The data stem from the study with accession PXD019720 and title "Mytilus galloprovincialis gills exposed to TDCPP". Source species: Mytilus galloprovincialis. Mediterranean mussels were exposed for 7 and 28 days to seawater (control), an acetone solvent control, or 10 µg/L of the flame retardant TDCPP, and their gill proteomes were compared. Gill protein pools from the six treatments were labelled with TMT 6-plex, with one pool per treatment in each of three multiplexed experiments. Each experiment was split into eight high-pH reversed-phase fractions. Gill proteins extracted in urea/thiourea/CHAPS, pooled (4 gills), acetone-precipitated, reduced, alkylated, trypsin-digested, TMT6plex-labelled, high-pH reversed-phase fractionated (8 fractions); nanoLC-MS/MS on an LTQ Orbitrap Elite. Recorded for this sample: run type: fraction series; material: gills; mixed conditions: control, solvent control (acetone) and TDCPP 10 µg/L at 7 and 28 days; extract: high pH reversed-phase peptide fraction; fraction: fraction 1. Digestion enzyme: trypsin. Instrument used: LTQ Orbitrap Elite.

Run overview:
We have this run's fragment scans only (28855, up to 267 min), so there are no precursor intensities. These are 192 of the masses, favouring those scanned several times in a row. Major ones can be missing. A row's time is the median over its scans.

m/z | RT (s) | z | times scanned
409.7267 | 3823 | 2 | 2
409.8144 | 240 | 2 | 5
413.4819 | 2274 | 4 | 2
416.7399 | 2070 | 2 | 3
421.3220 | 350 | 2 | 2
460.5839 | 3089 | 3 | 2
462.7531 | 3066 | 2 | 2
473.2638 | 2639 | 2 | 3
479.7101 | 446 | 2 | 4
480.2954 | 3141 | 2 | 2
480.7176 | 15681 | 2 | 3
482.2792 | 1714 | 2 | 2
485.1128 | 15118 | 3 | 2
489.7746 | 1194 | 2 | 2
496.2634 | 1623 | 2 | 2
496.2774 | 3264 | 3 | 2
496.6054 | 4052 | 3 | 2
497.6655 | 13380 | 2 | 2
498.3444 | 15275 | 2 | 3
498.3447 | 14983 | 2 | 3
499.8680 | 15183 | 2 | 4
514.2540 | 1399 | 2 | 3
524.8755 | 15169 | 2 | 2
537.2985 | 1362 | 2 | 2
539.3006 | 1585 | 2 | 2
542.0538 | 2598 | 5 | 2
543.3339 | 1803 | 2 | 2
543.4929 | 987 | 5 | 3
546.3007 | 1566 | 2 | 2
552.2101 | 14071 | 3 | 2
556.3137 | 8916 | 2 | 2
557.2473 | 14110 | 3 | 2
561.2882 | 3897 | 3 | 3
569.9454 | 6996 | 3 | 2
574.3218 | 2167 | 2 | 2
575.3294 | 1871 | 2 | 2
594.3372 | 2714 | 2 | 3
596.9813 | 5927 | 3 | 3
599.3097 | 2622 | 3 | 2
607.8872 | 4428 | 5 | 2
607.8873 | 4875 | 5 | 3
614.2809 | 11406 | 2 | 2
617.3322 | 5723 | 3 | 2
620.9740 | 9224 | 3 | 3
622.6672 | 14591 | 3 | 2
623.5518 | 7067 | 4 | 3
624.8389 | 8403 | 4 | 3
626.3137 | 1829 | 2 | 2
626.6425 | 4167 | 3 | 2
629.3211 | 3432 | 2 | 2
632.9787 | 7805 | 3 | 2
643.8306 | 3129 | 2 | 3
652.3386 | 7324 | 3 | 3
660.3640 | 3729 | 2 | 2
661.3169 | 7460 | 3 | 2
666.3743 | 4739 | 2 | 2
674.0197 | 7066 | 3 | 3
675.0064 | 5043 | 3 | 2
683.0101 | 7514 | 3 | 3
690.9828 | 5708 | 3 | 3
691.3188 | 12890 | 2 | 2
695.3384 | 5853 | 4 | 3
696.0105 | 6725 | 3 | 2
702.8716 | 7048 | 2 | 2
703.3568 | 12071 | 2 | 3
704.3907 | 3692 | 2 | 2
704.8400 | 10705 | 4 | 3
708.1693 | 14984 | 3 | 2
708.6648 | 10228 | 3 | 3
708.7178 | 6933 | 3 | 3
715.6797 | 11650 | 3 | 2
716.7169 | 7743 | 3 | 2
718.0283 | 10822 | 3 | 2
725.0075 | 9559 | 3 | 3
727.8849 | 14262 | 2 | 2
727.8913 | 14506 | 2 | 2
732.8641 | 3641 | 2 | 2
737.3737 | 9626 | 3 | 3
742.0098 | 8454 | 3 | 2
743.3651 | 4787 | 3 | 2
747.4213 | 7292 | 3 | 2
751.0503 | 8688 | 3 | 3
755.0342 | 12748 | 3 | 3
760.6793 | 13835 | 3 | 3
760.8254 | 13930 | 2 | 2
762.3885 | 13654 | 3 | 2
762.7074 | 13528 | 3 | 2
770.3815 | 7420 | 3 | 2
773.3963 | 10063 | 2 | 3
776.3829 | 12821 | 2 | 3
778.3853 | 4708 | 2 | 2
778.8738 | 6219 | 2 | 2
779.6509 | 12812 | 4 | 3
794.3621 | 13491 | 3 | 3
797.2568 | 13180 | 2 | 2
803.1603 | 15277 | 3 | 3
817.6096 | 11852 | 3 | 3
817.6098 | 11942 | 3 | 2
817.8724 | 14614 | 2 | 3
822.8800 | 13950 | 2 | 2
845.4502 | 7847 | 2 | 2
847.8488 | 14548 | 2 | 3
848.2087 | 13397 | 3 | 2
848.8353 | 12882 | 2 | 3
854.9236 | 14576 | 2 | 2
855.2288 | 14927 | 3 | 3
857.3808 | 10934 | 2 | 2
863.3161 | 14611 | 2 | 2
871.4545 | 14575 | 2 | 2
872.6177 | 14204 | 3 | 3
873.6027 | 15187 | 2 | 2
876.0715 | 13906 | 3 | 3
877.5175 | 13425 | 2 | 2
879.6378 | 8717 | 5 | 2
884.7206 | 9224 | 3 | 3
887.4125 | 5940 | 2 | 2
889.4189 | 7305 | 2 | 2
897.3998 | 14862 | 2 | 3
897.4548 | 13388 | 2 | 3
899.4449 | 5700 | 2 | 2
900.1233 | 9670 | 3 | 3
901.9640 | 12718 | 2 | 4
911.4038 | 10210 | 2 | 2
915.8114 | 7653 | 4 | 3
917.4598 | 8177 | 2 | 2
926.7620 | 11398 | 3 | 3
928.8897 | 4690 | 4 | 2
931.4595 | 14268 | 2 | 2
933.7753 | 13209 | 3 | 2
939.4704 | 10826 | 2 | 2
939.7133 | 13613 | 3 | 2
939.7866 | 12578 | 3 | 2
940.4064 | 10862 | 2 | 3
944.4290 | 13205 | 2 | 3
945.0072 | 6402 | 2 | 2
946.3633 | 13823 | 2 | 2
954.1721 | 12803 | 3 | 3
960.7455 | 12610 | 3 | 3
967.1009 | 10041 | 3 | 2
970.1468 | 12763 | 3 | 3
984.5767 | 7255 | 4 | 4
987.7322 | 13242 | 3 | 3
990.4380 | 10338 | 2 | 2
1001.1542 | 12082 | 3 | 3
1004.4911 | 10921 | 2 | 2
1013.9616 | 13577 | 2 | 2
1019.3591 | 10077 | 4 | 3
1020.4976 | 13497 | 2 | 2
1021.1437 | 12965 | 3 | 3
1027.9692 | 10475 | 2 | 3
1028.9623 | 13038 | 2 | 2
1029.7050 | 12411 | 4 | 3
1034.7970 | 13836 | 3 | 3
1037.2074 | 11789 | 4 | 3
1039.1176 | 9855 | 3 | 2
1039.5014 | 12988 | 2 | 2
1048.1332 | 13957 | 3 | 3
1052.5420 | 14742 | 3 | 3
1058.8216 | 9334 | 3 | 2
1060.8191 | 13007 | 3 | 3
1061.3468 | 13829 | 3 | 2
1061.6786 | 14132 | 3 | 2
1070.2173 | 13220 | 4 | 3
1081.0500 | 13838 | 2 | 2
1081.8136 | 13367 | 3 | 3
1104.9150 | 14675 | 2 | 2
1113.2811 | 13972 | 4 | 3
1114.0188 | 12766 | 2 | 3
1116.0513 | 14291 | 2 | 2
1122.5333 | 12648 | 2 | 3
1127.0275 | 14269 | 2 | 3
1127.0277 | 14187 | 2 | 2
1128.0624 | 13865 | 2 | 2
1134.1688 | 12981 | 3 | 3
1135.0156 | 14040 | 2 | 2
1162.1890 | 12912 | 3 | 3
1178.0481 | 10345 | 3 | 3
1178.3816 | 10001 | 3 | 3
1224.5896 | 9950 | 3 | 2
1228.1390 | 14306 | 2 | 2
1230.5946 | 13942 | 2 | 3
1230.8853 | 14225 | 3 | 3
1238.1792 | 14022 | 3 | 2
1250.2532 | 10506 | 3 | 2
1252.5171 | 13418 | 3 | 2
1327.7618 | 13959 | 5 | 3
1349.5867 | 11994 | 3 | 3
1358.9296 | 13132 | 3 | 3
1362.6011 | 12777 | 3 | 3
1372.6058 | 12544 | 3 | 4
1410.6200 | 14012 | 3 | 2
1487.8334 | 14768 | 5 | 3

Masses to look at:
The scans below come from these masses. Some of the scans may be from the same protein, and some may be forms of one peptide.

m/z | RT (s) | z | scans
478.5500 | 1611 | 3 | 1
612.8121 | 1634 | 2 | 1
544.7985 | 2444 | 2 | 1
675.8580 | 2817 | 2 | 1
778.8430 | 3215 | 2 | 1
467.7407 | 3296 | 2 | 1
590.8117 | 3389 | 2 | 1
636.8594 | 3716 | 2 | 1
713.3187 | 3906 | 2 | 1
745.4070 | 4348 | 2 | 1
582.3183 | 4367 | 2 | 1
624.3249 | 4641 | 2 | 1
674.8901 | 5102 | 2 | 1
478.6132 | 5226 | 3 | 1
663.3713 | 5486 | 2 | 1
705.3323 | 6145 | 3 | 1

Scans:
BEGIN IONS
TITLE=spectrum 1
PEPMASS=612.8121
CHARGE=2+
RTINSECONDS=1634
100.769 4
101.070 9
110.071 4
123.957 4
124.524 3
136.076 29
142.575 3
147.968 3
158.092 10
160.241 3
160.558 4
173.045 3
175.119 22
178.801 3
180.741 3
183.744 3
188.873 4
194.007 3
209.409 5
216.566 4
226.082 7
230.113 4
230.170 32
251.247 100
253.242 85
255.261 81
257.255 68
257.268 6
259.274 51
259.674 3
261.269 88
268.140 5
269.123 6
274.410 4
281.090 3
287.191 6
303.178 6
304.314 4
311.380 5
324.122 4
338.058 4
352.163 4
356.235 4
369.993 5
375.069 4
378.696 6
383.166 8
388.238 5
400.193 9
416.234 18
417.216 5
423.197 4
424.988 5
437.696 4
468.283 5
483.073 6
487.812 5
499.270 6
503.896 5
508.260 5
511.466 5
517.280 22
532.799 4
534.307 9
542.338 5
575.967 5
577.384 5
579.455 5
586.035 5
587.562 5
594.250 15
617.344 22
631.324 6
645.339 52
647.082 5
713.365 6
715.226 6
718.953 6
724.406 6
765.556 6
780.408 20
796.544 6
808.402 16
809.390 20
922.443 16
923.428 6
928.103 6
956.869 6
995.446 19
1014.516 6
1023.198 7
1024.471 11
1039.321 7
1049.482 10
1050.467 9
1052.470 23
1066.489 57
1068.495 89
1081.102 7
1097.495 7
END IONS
Suggested sequence: [TMT6plex]-GETQYNQR
Confidence: secure
Protein: Cilia- and flagella-associated protein 58 central coiled coil domain-containing protein (MGAL_10B020598, A0A8B6DMR2)
Annotated peaks: imm(Q) 101.070; imm(Y) 136.076; y1-NH3 158.092; y1 175.119; whole tag 230.170; b1 287.191; y2 303.178; a2 388.238; y3-NH3 400.193; b2 416.234; y3 417.216; b3-H2O 499.270; b3 517.280; a4 617.344; b4 645.339; a5 780.408; b5 808.402; y6 809.390; b6 922.443

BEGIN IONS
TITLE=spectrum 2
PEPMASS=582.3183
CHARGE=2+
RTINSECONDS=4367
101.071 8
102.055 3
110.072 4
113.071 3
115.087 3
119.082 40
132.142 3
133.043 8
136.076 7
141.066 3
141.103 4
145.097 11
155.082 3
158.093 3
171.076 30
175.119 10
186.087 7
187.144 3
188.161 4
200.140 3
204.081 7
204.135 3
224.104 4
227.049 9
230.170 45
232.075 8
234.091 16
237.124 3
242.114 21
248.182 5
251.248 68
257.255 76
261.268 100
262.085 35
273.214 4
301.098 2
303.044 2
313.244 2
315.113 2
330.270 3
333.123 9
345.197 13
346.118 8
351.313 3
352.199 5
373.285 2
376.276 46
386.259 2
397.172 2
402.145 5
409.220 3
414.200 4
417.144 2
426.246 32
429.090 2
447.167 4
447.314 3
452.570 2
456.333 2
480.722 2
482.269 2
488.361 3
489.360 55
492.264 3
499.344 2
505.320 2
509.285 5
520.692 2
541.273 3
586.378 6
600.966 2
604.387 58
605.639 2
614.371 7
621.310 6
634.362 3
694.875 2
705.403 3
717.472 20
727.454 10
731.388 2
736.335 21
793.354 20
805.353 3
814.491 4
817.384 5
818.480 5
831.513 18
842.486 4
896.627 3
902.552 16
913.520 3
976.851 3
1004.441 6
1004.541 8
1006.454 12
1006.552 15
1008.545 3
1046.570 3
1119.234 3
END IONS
Suggested sequence: TC[Carbamidomethyl]ANIDLK[TMT6plex]
Confidence: secure
Protein: SCO-spondin (MGAL_10B040589, A0A8B6DPQ0)
Annotated peaks: imm(C(cam)) 133.043; whole tag 230.170; a2 234.091; b2 262.085; b3-H2O 315.113; b3 333.123; internal C[Carbamidomethyl]AN 346.118; y1 376.276; internal ANID 414.200; b4 447.167; y2 489.360; y3-H2O 586.378; y3 604.387; y4 717.472; y5-NH3 814.491; y5 831.513; y6 902.552

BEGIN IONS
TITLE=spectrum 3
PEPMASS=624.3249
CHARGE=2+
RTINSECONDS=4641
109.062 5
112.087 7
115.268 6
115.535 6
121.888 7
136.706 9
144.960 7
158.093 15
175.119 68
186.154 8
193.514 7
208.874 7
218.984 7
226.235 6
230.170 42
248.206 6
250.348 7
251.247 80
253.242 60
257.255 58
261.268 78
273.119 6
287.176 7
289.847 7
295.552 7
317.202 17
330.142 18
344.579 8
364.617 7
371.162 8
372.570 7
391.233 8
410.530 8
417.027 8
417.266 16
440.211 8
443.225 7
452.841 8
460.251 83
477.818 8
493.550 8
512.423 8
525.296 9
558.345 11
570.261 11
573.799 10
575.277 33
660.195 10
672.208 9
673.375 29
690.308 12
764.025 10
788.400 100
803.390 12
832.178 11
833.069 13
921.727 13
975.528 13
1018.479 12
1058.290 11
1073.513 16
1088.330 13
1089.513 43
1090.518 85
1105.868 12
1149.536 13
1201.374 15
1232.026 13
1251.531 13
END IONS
Suggested sequence: [TMT6plex]-SQLDDIGDR
Confidence: secure
Protein: MAGUK p55 subfamily member 6 (MGAL_10B005294, A0A8B6DCW7)
Annotated peaks: imm(R-NH3) 112.087; y1-NH3 158.093; y1 175.119; whole tag 230.170; y2-NH3 273.119; b1 317.202; y3-NH3 330.142; a2 417.266; y4-NH3 443.225; y4 460.251; b3 558.345; y5 575.277; b4 673.375; y6 690.308; b5 788.400; y7 803.390

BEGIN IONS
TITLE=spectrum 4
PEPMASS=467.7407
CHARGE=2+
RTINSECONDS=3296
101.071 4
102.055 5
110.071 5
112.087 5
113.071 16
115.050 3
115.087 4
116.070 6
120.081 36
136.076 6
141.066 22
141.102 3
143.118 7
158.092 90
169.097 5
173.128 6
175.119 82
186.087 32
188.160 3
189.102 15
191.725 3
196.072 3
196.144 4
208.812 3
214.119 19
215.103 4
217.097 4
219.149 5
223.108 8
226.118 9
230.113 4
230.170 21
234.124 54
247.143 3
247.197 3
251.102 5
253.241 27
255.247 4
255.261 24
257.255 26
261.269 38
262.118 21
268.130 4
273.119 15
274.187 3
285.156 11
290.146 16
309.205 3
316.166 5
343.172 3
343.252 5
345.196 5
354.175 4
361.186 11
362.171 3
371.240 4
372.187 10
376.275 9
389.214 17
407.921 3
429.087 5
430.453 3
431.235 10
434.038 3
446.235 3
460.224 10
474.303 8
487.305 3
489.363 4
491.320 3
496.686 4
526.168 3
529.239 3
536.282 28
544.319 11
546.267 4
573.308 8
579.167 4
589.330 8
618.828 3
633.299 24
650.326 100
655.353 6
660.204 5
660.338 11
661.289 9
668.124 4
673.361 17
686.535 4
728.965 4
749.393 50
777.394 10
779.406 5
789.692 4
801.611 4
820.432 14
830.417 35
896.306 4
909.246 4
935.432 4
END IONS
Suggested sequence: NAVNFVDR
Confidence: secure
Protein: SCO-spondin (MGAL_10B040589, A0A8B6DPQ0)
Annotated peaks: imm(R-NH3) 112.087; imm(F) 120.081; a2 158.092; y1 175.119; b2 186.087; internal VN 214.119; internal VD 215.103; internal FV-CO 219.149; internal NF-CO 234.124; internal FV 247.143; internal NF 262.118; b3-NH3 268.130; y2-NH3 273.119; b3 285.156; y2 290.146; internal VNF 361.186; internal FVD 362.171; y3-NH3 372.187; y3 389.214; b5-NH3 529.239; y4 536.282; b5 546.267; y5-NH3 633.299; y5 650.326; y6 749.393; y7 820.432

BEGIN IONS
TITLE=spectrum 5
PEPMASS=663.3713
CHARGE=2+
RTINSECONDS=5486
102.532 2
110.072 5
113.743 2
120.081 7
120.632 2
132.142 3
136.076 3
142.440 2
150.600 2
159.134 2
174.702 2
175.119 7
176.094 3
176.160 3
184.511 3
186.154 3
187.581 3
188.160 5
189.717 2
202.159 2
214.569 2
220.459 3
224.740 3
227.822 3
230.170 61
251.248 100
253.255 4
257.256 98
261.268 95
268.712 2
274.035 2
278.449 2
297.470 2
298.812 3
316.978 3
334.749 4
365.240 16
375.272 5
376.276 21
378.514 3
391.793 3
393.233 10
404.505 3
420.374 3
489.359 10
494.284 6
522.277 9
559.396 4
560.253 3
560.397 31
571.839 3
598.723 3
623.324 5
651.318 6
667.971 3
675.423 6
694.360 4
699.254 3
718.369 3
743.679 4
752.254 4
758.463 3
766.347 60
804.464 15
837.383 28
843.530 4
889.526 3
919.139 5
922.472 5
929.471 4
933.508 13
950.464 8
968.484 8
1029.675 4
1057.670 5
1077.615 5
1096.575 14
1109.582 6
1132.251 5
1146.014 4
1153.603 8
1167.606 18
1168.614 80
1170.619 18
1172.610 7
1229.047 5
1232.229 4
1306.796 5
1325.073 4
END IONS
Suggested sequence: [TMT6plex]-YEEDALK[TMT6plex]
Confidence: favoured
Other candidates: [TMT6plex]-EYEDALK[TMT6plex] (outside chance)
These differ by one swap of neighbours.
Annotated peaks for the leading candidate: imm(Y) 136.076; whole tag 230.170; a1 365.240; y1 376.276; b1 393.233; y2 489.359; a2 494.284; b2 522.277; y3 560.397; a3 623.324; b3 651.318; y4 675.423; b4 766.347; y5 804.464; b5 837.383; a6 922.472; y6 933.508; b6 950.464

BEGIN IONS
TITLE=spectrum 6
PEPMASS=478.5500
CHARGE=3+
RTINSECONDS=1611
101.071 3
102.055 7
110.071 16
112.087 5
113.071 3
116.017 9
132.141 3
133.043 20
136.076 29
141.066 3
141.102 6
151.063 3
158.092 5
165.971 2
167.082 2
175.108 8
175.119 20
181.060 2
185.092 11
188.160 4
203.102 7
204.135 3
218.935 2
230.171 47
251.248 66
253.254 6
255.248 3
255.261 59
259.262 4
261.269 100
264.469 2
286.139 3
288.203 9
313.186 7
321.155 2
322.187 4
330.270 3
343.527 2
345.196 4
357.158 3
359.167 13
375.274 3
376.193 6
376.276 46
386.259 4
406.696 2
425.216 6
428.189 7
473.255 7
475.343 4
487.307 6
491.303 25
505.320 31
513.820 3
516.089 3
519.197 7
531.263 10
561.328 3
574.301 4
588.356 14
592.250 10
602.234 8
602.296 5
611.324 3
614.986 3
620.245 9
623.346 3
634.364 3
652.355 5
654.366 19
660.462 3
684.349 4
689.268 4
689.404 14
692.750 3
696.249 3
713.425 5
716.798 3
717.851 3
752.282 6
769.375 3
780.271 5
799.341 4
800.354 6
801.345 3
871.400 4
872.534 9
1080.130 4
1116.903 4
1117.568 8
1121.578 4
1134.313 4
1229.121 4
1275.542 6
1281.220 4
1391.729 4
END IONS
Suggested sequence: RSDC[Carbamidomethyl]TC[Carbamidomethyl]YDK[TMT6plex]
Confidence: secure
Protein: SCO-spondin (MGAL_10B040589, A0A8B6DPQ0)
Annotated peaks: imm(R-NH3) 112.087; imm(C(cam)) 133.043; imm(Y) 136.076; whole tag 230.171; b3 359.167; y1 376.276; y2 491.303; b4 519.197; a5 592.250; b5-H2O 602.234; b5 620.245; y3 654.366; a6 752.282; b6 780.271

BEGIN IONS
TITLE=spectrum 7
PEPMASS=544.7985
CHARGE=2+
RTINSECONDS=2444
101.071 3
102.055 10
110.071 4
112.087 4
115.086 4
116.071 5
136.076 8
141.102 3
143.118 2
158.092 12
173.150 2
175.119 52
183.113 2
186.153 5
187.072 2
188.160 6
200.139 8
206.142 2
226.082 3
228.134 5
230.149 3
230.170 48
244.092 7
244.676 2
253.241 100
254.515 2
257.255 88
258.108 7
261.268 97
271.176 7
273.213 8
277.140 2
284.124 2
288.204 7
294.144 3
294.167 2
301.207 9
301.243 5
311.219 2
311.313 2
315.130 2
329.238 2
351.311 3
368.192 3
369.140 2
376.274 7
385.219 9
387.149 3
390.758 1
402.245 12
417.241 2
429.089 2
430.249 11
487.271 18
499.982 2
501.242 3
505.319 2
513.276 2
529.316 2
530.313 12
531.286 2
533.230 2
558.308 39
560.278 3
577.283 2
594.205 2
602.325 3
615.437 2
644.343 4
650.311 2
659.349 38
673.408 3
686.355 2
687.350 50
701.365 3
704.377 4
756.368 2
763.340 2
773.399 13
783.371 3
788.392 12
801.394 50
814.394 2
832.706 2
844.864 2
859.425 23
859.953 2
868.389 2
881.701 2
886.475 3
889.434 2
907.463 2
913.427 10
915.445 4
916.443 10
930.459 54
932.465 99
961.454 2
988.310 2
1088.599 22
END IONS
Suggested sequence: [TMT6plex]-AEGAENIR
Confidence: secure
Protein: SCO-spondin (MGAL_10B040589, A0A8B6DPQ0)
Annotated peaks: imm(E) 102.055; imm(R-NH3) 112.087; y1-NH3 158.092; y1 175.119; whole tag 230.170; internal EGA 258.108; y2-NH3 271.176; a1 273.213; y2 288.204; b1 301.207; internal AEN 315.130; y3-NH3 385.219; internal EGAE 387.149; y3 402.245; b2 430.249; b3 487.271; y4-H2O 513.276; a4 530.313; y4 531.286; b4 558.308; y5 602.325; y6 659.349; b5 687.350; a6 773.399; y7 788.392; b6 801.394

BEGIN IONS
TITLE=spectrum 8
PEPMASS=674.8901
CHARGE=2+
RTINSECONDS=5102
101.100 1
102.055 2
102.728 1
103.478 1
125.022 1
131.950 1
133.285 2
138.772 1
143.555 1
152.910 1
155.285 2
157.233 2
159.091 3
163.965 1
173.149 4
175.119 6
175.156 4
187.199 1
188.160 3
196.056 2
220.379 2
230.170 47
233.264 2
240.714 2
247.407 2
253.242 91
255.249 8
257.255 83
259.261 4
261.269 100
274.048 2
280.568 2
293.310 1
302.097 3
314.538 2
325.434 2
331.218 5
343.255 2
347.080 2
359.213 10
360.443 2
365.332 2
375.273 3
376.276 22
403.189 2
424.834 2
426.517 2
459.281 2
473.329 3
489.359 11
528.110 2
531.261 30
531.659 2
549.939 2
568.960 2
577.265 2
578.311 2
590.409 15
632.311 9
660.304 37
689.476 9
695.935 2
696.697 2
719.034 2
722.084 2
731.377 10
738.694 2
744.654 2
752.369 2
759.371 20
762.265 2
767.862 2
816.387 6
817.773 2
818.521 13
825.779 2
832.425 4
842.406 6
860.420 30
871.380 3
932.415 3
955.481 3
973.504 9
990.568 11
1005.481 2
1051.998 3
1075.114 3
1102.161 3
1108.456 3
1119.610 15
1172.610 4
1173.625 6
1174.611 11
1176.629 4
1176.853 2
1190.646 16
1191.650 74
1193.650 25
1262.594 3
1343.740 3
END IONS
Suggested sequence: [TMT6plex]-EGDEVTIK[TMT6plex]
Confidence: secure
Protein: SCO-spondin (MGAL_10B040589, A0A8B6DPQ0)
Annotated peaks: imm(E) 102.055; whole tag 230.170; internal GDE 302.097; a1 331.218; b1 359.213; y1 376.276; y2 489.359; b3 531.261; y3 590.409; a4 632.311; b4 660.304; y4 689.476; a5 731.377; b5 759.371; y5 818.521; a6 832.425; b6-H2O 842.406; b6 860.420; b7 973.504; y7 990.568

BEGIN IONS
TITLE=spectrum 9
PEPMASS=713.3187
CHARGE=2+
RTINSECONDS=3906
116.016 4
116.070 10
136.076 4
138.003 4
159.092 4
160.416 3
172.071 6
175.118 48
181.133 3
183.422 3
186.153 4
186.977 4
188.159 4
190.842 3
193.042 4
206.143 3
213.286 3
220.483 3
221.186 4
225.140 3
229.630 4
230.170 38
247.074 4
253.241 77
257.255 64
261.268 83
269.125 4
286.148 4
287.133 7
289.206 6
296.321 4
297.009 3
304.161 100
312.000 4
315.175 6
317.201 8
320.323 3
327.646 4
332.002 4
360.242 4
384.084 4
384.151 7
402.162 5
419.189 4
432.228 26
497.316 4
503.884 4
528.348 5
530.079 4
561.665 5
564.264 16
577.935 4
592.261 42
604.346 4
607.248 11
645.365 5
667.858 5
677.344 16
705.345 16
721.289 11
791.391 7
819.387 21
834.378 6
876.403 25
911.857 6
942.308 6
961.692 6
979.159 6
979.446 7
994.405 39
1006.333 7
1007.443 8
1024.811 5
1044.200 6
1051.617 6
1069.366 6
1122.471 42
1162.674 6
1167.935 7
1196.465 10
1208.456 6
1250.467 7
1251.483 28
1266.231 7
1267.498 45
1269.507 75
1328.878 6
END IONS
Suggested sequence: [TMT6plex]-SDC[Carbamidomethyl]INGMDER
Confidence: secure
Protein: SCO-spondin (MGAL_10B040589, A0A8B6DPQ0)
Annotated peaks: y1 175.118; whole tag 230.170; y2-H2O 286.148; y2-NH3 287.133; a1 289.206; y2 304.161; b1 317.201; y3-NH3 402.162; y3 419.189; b2 432.228; a3 564.264; b3 592.261; y5 607.248; a4 677.344; b4 705.345; y6 721.289; a5 791.391; b5 819.387; y7 834.378; b6 876.403; a7 979.446; y8 994.405; b7 1007.443; b8 1122.471

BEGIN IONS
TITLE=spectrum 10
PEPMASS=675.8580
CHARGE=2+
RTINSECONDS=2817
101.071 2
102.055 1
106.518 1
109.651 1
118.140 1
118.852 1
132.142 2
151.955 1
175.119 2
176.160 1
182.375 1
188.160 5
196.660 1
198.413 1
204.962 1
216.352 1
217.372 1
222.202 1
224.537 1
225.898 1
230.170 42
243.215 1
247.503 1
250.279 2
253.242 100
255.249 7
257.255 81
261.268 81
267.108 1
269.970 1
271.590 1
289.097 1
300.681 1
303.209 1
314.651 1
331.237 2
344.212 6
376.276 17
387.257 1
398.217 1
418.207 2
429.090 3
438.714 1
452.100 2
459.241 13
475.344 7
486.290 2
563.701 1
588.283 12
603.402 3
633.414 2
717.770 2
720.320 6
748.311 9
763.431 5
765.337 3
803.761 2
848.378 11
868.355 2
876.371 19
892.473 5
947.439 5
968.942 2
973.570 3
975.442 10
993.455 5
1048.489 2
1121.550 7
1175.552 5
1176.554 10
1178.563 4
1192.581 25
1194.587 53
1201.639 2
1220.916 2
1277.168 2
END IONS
Suggested sequence: [TMT6plex]-NDEC[Carbamidomethyl]QVK[TMT6plex]
Confidence: secure
Protein: SCO-spondin (MGAL_10B040589, A0A8B6DPQ0)
Annotated peaks: imm(Q) 101.071; imm(E) 102.055; whole tag 230.170; b1 344.212; y1 376.276; b2 459.241; y2 475.344; b3 588.283; y3 603.402; a4 720.320; b4 748.311; y4 763.431; a5 848.378; b5 876.371; y5 892.473; a6 947.439; b6 975.442

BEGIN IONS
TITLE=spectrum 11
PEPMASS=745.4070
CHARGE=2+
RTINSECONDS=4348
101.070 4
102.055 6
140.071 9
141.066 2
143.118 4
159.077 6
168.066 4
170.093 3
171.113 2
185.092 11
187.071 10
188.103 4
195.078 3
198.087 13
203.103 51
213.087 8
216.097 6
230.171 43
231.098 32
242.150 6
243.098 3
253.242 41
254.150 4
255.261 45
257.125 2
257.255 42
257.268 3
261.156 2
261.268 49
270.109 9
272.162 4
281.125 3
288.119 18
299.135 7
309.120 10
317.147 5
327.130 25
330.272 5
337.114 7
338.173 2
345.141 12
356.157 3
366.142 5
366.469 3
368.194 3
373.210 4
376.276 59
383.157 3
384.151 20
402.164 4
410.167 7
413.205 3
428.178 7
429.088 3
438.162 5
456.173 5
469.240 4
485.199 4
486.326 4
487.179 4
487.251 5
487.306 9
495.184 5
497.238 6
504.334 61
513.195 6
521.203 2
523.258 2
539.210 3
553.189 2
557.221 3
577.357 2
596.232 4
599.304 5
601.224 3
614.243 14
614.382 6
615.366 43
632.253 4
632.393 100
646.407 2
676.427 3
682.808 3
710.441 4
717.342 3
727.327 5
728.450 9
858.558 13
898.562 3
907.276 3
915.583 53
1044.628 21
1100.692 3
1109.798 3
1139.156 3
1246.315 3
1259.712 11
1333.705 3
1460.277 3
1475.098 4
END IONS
Suggested sequence: TEGGTEGIIQQK[TMT6plex]
Confidence: secure
Protein: SCO-spondin (MGAL_10B040589, A0A8B6DPQ0)
Annotated peaks: imm(Q) 101.070; imm(E) 102.055; internal GT-H2O 141.066; internal GI-CO 143.118; internal GT 159.077; internal GI 171.113; internal EG 187.071; internal GGT-H2O 198.087; a2 203.103; b2-H2O 213.087; internal GGT 216.097; whole tag 230.171; b2 231.098; internal IQ 242.150; internal QQ 257.125; b3-H2O 270.109; b3 288.119; a4 317.147; b4-H2O 327.130; b4 345.141; y1 376.276; b5-H2O 428.178; y2-H2O 486.326; y2-NH3 487.306; y2 504.334; b6-H2O 557.221; b7-H2O 614.243; y3-H2O 614.382; y3-NH3 615.366; b7 632.253; y3 632.393; b8-H2O 727.327; y4-NH3 728.450; y5 858.558; y6-NH3 898.562; y6 915.583; y7 1044.628; y10 1259.712

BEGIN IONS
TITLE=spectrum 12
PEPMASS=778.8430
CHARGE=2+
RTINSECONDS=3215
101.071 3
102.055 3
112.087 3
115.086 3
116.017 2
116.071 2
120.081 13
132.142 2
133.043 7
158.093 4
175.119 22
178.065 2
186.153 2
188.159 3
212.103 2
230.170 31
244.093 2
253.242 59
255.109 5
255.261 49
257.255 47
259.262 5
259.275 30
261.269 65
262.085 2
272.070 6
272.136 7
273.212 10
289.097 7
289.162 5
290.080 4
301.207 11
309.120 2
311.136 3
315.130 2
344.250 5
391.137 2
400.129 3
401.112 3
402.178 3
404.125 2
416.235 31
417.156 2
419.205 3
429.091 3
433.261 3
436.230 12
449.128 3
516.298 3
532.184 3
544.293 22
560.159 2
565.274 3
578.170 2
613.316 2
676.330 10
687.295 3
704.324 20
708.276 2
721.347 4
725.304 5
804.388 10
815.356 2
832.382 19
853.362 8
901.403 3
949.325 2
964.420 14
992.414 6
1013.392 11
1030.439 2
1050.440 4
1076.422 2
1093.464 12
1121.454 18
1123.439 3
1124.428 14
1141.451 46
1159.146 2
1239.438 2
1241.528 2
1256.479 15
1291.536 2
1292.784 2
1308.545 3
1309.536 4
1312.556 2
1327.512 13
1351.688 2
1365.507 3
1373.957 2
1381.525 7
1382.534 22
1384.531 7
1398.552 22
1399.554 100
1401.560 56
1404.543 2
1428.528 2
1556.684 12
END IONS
Suggested sequence: [TMT6plex]-ADQC[Carbamidomethyl]QC[Carbamidomethyl]EFNR
Confidence: secure
Protein: SCO-spondin (MGAL_10B040589, A0A8B6DPQ0)
Annotated peaks: imm(Q) 101.071; imm(E) 102.055; imm(R-NH3) 112.087; imm(F) 120.081; imm(C(cam)) 133.043; y1-NH3 158.093; y1 175.119; whole tag 230.170; y2-NH3 272.136; a1 273.212; y2 289.162; b1 301.207; internal DQC[Carbamidomethyl] 404.125; b2 416.235; internal QC[Carbamidomethyl]Q 417.156; y3-NH3 419.205; y3 436.230; internal C[Carbamidomethyl]QC[Carbamidomethyl] 449.128; a3 516.298; internal DQC[Carbamidomethyl]Q 532.184; b3 544.293; y4 565.274; internal C[Carbamidomethyl]QC[Carbamidomethyl]E 578.170; a4 676.330; b4-NH3 687.295; b4 704.324; y5-NH3 708.276; y5 725.304; a5 804.388; b5-NH3 815.356; b5 832.382; y6 853.362; a6 964.420; b6 992.414; y7 1013.392; a7 1093.464; b7 1121.454; y8-H2O 1123.439; y8-NH3 1124.428; y8 1141.451; y9 1256.479; precursor 1556.684

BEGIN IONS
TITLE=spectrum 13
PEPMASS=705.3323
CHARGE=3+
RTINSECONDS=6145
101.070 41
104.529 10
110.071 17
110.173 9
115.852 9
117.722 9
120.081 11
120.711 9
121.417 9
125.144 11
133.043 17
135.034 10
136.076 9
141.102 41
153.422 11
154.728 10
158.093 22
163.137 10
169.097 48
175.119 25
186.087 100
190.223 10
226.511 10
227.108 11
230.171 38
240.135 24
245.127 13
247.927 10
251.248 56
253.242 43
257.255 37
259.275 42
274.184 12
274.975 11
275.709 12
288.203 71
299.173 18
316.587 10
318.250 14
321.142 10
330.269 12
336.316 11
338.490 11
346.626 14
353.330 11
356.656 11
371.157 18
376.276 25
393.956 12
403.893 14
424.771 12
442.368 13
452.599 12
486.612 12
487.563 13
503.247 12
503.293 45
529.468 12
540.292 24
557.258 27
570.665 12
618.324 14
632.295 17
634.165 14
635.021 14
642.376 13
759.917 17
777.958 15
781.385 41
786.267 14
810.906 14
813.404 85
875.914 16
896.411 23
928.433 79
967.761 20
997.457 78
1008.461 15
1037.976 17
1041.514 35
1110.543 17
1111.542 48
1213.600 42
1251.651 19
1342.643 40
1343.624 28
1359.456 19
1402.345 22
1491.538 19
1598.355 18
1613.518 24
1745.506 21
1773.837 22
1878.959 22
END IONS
Suggested sequence: PAATTDSQETAIDC[Carbamidomethyl]LHDLR
Confidence: secure
Protein: MAGUK p55 subfamily member 6 (MGAL_10B005294, A0A8B6DCW7)
Annotated peaks: imm(Q) 101.070; imm(H) 110.071; imm(C(cam)) 133.043; a2 141.102; y1-NH3 158.093; b2 169.097; y1 175.119; b3 240.135; y2 288.203; y4 540.292; b6 557.258; y6 813.404; y7 928.433; y8 1041.514; y10 1213.600; y11 1342.643

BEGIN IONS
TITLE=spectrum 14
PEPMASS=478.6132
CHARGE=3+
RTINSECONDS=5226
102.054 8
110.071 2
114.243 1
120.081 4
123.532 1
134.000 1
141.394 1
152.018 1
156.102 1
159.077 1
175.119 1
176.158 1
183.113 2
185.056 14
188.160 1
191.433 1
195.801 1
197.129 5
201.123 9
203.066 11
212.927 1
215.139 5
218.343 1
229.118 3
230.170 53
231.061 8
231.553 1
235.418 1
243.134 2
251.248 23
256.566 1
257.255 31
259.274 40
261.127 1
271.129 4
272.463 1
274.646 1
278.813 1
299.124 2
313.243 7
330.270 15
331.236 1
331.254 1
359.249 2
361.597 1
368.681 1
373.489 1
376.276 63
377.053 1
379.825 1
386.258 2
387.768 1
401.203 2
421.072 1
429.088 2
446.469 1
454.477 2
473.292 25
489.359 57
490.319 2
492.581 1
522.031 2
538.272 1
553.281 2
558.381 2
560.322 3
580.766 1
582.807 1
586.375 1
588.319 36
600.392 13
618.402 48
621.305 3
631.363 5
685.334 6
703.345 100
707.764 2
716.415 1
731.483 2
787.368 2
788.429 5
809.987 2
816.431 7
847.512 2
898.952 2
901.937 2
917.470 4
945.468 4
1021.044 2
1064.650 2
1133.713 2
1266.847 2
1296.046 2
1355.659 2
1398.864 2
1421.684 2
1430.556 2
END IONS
Suggested sequence: DDK[TMT6plex]DLEIK[TMT6plex]
Confidence: secure
Protein: SCO-spondin (MGAL_10B040589, A0A8B6DPQ0)
Annotated peaks: imm(E) 102.054; internal DL-CO 201.123; a2 203.066; internal LE-CO 215.139; internal DL 229.118; whole tag 230.170; b2 231.061; internal LE 243.134; y1-NH3 359.249; y1 376.276; internal DK[TMT6plex] 473.292; y2 489.359; a3 560.322; internal K[TMT6plex]DL 586.375; b3 588.319; y3-H2O 600.392; y3 618.402; b4-H2O 685.334; b4 703.345; y4 731.483; a5 788.429; b5 816.431; b6 945.468

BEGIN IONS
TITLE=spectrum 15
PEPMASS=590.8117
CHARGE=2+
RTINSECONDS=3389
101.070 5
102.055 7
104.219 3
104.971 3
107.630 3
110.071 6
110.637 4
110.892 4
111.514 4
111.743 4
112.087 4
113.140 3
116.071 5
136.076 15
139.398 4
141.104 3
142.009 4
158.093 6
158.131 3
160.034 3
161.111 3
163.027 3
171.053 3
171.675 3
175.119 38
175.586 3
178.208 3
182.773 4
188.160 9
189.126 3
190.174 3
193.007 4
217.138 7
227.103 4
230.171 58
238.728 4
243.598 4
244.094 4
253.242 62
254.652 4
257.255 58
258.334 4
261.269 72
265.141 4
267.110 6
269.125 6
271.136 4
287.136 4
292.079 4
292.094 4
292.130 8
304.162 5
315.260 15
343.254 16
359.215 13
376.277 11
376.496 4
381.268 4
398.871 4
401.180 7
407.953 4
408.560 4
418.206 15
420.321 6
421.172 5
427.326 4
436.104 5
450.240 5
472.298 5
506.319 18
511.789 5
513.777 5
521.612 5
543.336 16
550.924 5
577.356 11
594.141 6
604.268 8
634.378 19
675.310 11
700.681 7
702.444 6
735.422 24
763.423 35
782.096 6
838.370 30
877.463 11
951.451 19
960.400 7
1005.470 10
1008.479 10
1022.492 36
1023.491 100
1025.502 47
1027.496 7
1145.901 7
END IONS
Suggested sequence: [TMT6plex]-IYAGENER
Confidence: secure
Protein: SCO-spondin (MGAL_10B040589, A0A8B6DPQ0)
Annotated peaks: imm(E) 102.055; imm(R-NH3) 112.087; imm(Y) 136.076; y1-NH3 158.093; y1 175.119; whole tag 230.171; y2-NH3 287.136; internal YAG 292.130; y2 304.162; a1 315.260; b1 343.254; y3-NH3 401.180; y3 418.206; internal YAGE 421.172; b2 506.319; b3 577.356; y5 604.268; b4 634.378; y6 675.310; a5 735.422; b5 763.423; y7 838.370; b6 877.463

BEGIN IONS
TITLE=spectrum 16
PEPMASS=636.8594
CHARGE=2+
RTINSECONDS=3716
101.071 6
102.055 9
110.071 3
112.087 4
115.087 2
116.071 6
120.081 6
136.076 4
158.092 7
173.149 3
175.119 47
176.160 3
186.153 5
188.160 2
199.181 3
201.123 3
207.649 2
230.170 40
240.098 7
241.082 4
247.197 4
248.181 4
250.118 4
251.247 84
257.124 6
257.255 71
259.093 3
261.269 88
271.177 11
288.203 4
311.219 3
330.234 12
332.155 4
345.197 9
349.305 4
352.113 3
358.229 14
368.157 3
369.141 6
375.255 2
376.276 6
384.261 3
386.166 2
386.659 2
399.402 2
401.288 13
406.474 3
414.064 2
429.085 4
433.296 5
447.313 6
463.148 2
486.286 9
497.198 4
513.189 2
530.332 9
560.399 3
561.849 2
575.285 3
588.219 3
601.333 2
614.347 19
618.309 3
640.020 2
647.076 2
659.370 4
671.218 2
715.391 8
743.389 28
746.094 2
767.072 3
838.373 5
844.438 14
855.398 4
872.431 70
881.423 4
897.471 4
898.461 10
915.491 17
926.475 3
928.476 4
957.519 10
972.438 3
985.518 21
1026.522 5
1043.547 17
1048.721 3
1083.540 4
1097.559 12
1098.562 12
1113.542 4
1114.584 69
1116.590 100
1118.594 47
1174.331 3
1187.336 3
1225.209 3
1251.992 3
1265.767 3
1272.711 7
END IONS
Suggested sequence: [TMT6plex]-QQQEELIR
Confidence: secure
Protein: ACB domain-containing protein (MGAL_10B029558, A0A8B6H0V6)
Annotated peaks: imm(Q) 101.071; imm(E) 102.055; imm(R-NH3) 112.087; y1-NH3 158.092; y1 175.119; whole tag 230.170; y2-NH3 271.177; y2 288.203; a1 330.234; b1 358.229; internal QQE-H2O 368.157; y3-NH3 384.261; internal QQE 386.166; y3 401.288; b2 486.286; y4 530.332; b3 614.347; y5 659.370; a4 715.391; b4 743.389; a5 844.438; b5-NH3 855.398; b5 872.431; y7-H2O 897.471; y7-NH3 898.461; y7 915.491; a6 957.519; b6 985.518; precursor 1272.711

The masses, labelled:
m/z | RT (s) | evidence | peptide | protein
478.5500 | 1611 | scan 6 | RSDC[Carbamidomethyl]TC[Carbamidomethyl]YDK[TMT6plex] | SCO-spondin (A0A8B6DPQ0)
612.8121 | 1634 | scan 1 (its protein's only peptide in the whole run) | [TMT6plex]-GETQYNQR | Cilia- and flagella-associated protein 58 central coiled coil domain-containing protein (A0A8B6DMR2) (rests on one peptide)
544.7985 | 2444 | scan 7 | [TMT6plex]-AEGAENIR | SCO-spondin (A0A8B6DPQ0)
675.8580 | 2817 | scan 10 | [TMT6plex]-NDEC[Carbamidomethyl]QVK[TMT6plex] | SCO-spondin (A0A8B6DPQ0)
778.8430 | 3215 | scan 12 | [TMT6plex]-ADQC[Carbamidomethyl]QC[Carbamidomethyl]EFNR | SCO-spondin (A0A8B6DPQ0)
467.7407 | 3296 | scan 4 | NAVNFVDR | SCO-spondin (A0A8B6DPQ0)
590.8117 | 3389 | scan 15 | [TMT6plex]-IYAGENER | SCO-spondin (A0A8B6DPQ0)
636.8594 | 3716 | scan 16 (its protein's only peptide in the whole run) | [TMT6plex]-QQQEELIR | ACB domain-containing protein (A0A8B6H0V6) (rests on one peptide)
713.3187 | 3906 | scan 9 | [TMT6plex]-SDC[Carbamidomethyl]INGMDER | SCO-spondin (A0A8B6DPQ0)
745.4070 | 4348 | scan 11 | TEGGTEGIIQQK[TMT6plex] | SCO-spondin (A0A8B6DPQ0)
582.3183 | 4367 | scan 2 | TC[Carbamidomethyl]ANIDLK[TMT6plex] | SCO-spondin (A0A8B6DPQ0)
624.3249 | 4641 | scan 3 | [TMT6plex]-SQLDDIGDR | MAGUK p55 subfamily member 6 (A0A8B6DCW7)
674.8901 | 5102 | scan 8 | [TMT6plex]-EGDEVTIK[TMT6plex] | SCO-spondin (A0A8B6DPQ0)
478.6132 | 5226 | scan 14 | DDK[TMT6plex]DLEIK[TMT6plex] | SCO-spondin (A0A8B6DPQ0)
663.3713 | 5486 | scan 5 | [TMT6plex]-YEEDALK[TMT6plex] (uncertain) | -
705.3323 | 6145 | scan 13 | PAATTDSQETAIDC[Carbamidomethyl]LHDLR | MAGUK p55 subfamily member 6 (A0A8B6DCW7)

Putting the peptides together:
- Scans 2, 4, 6, 7, 8, 9, 10, 11, 12, 14 and 15: 11 peptides of SCO-spondin (MGAL_10B040589, A0A8B6DPQ0). These scans cover residues 156-163, 176-183, 211-222, 553-562, 770-777, 780-786, 945-953, 1011-1018, 1061-1068, 1526-1535 and 3650-3657 of its 4032 residues.
- Scans 3 and 13: 2 peptides of MAGUK p55 subfamily member 6 (MGAL_10B005294, A0A8B6DCW7). These scans cover residues 2-29 of its 569 residues.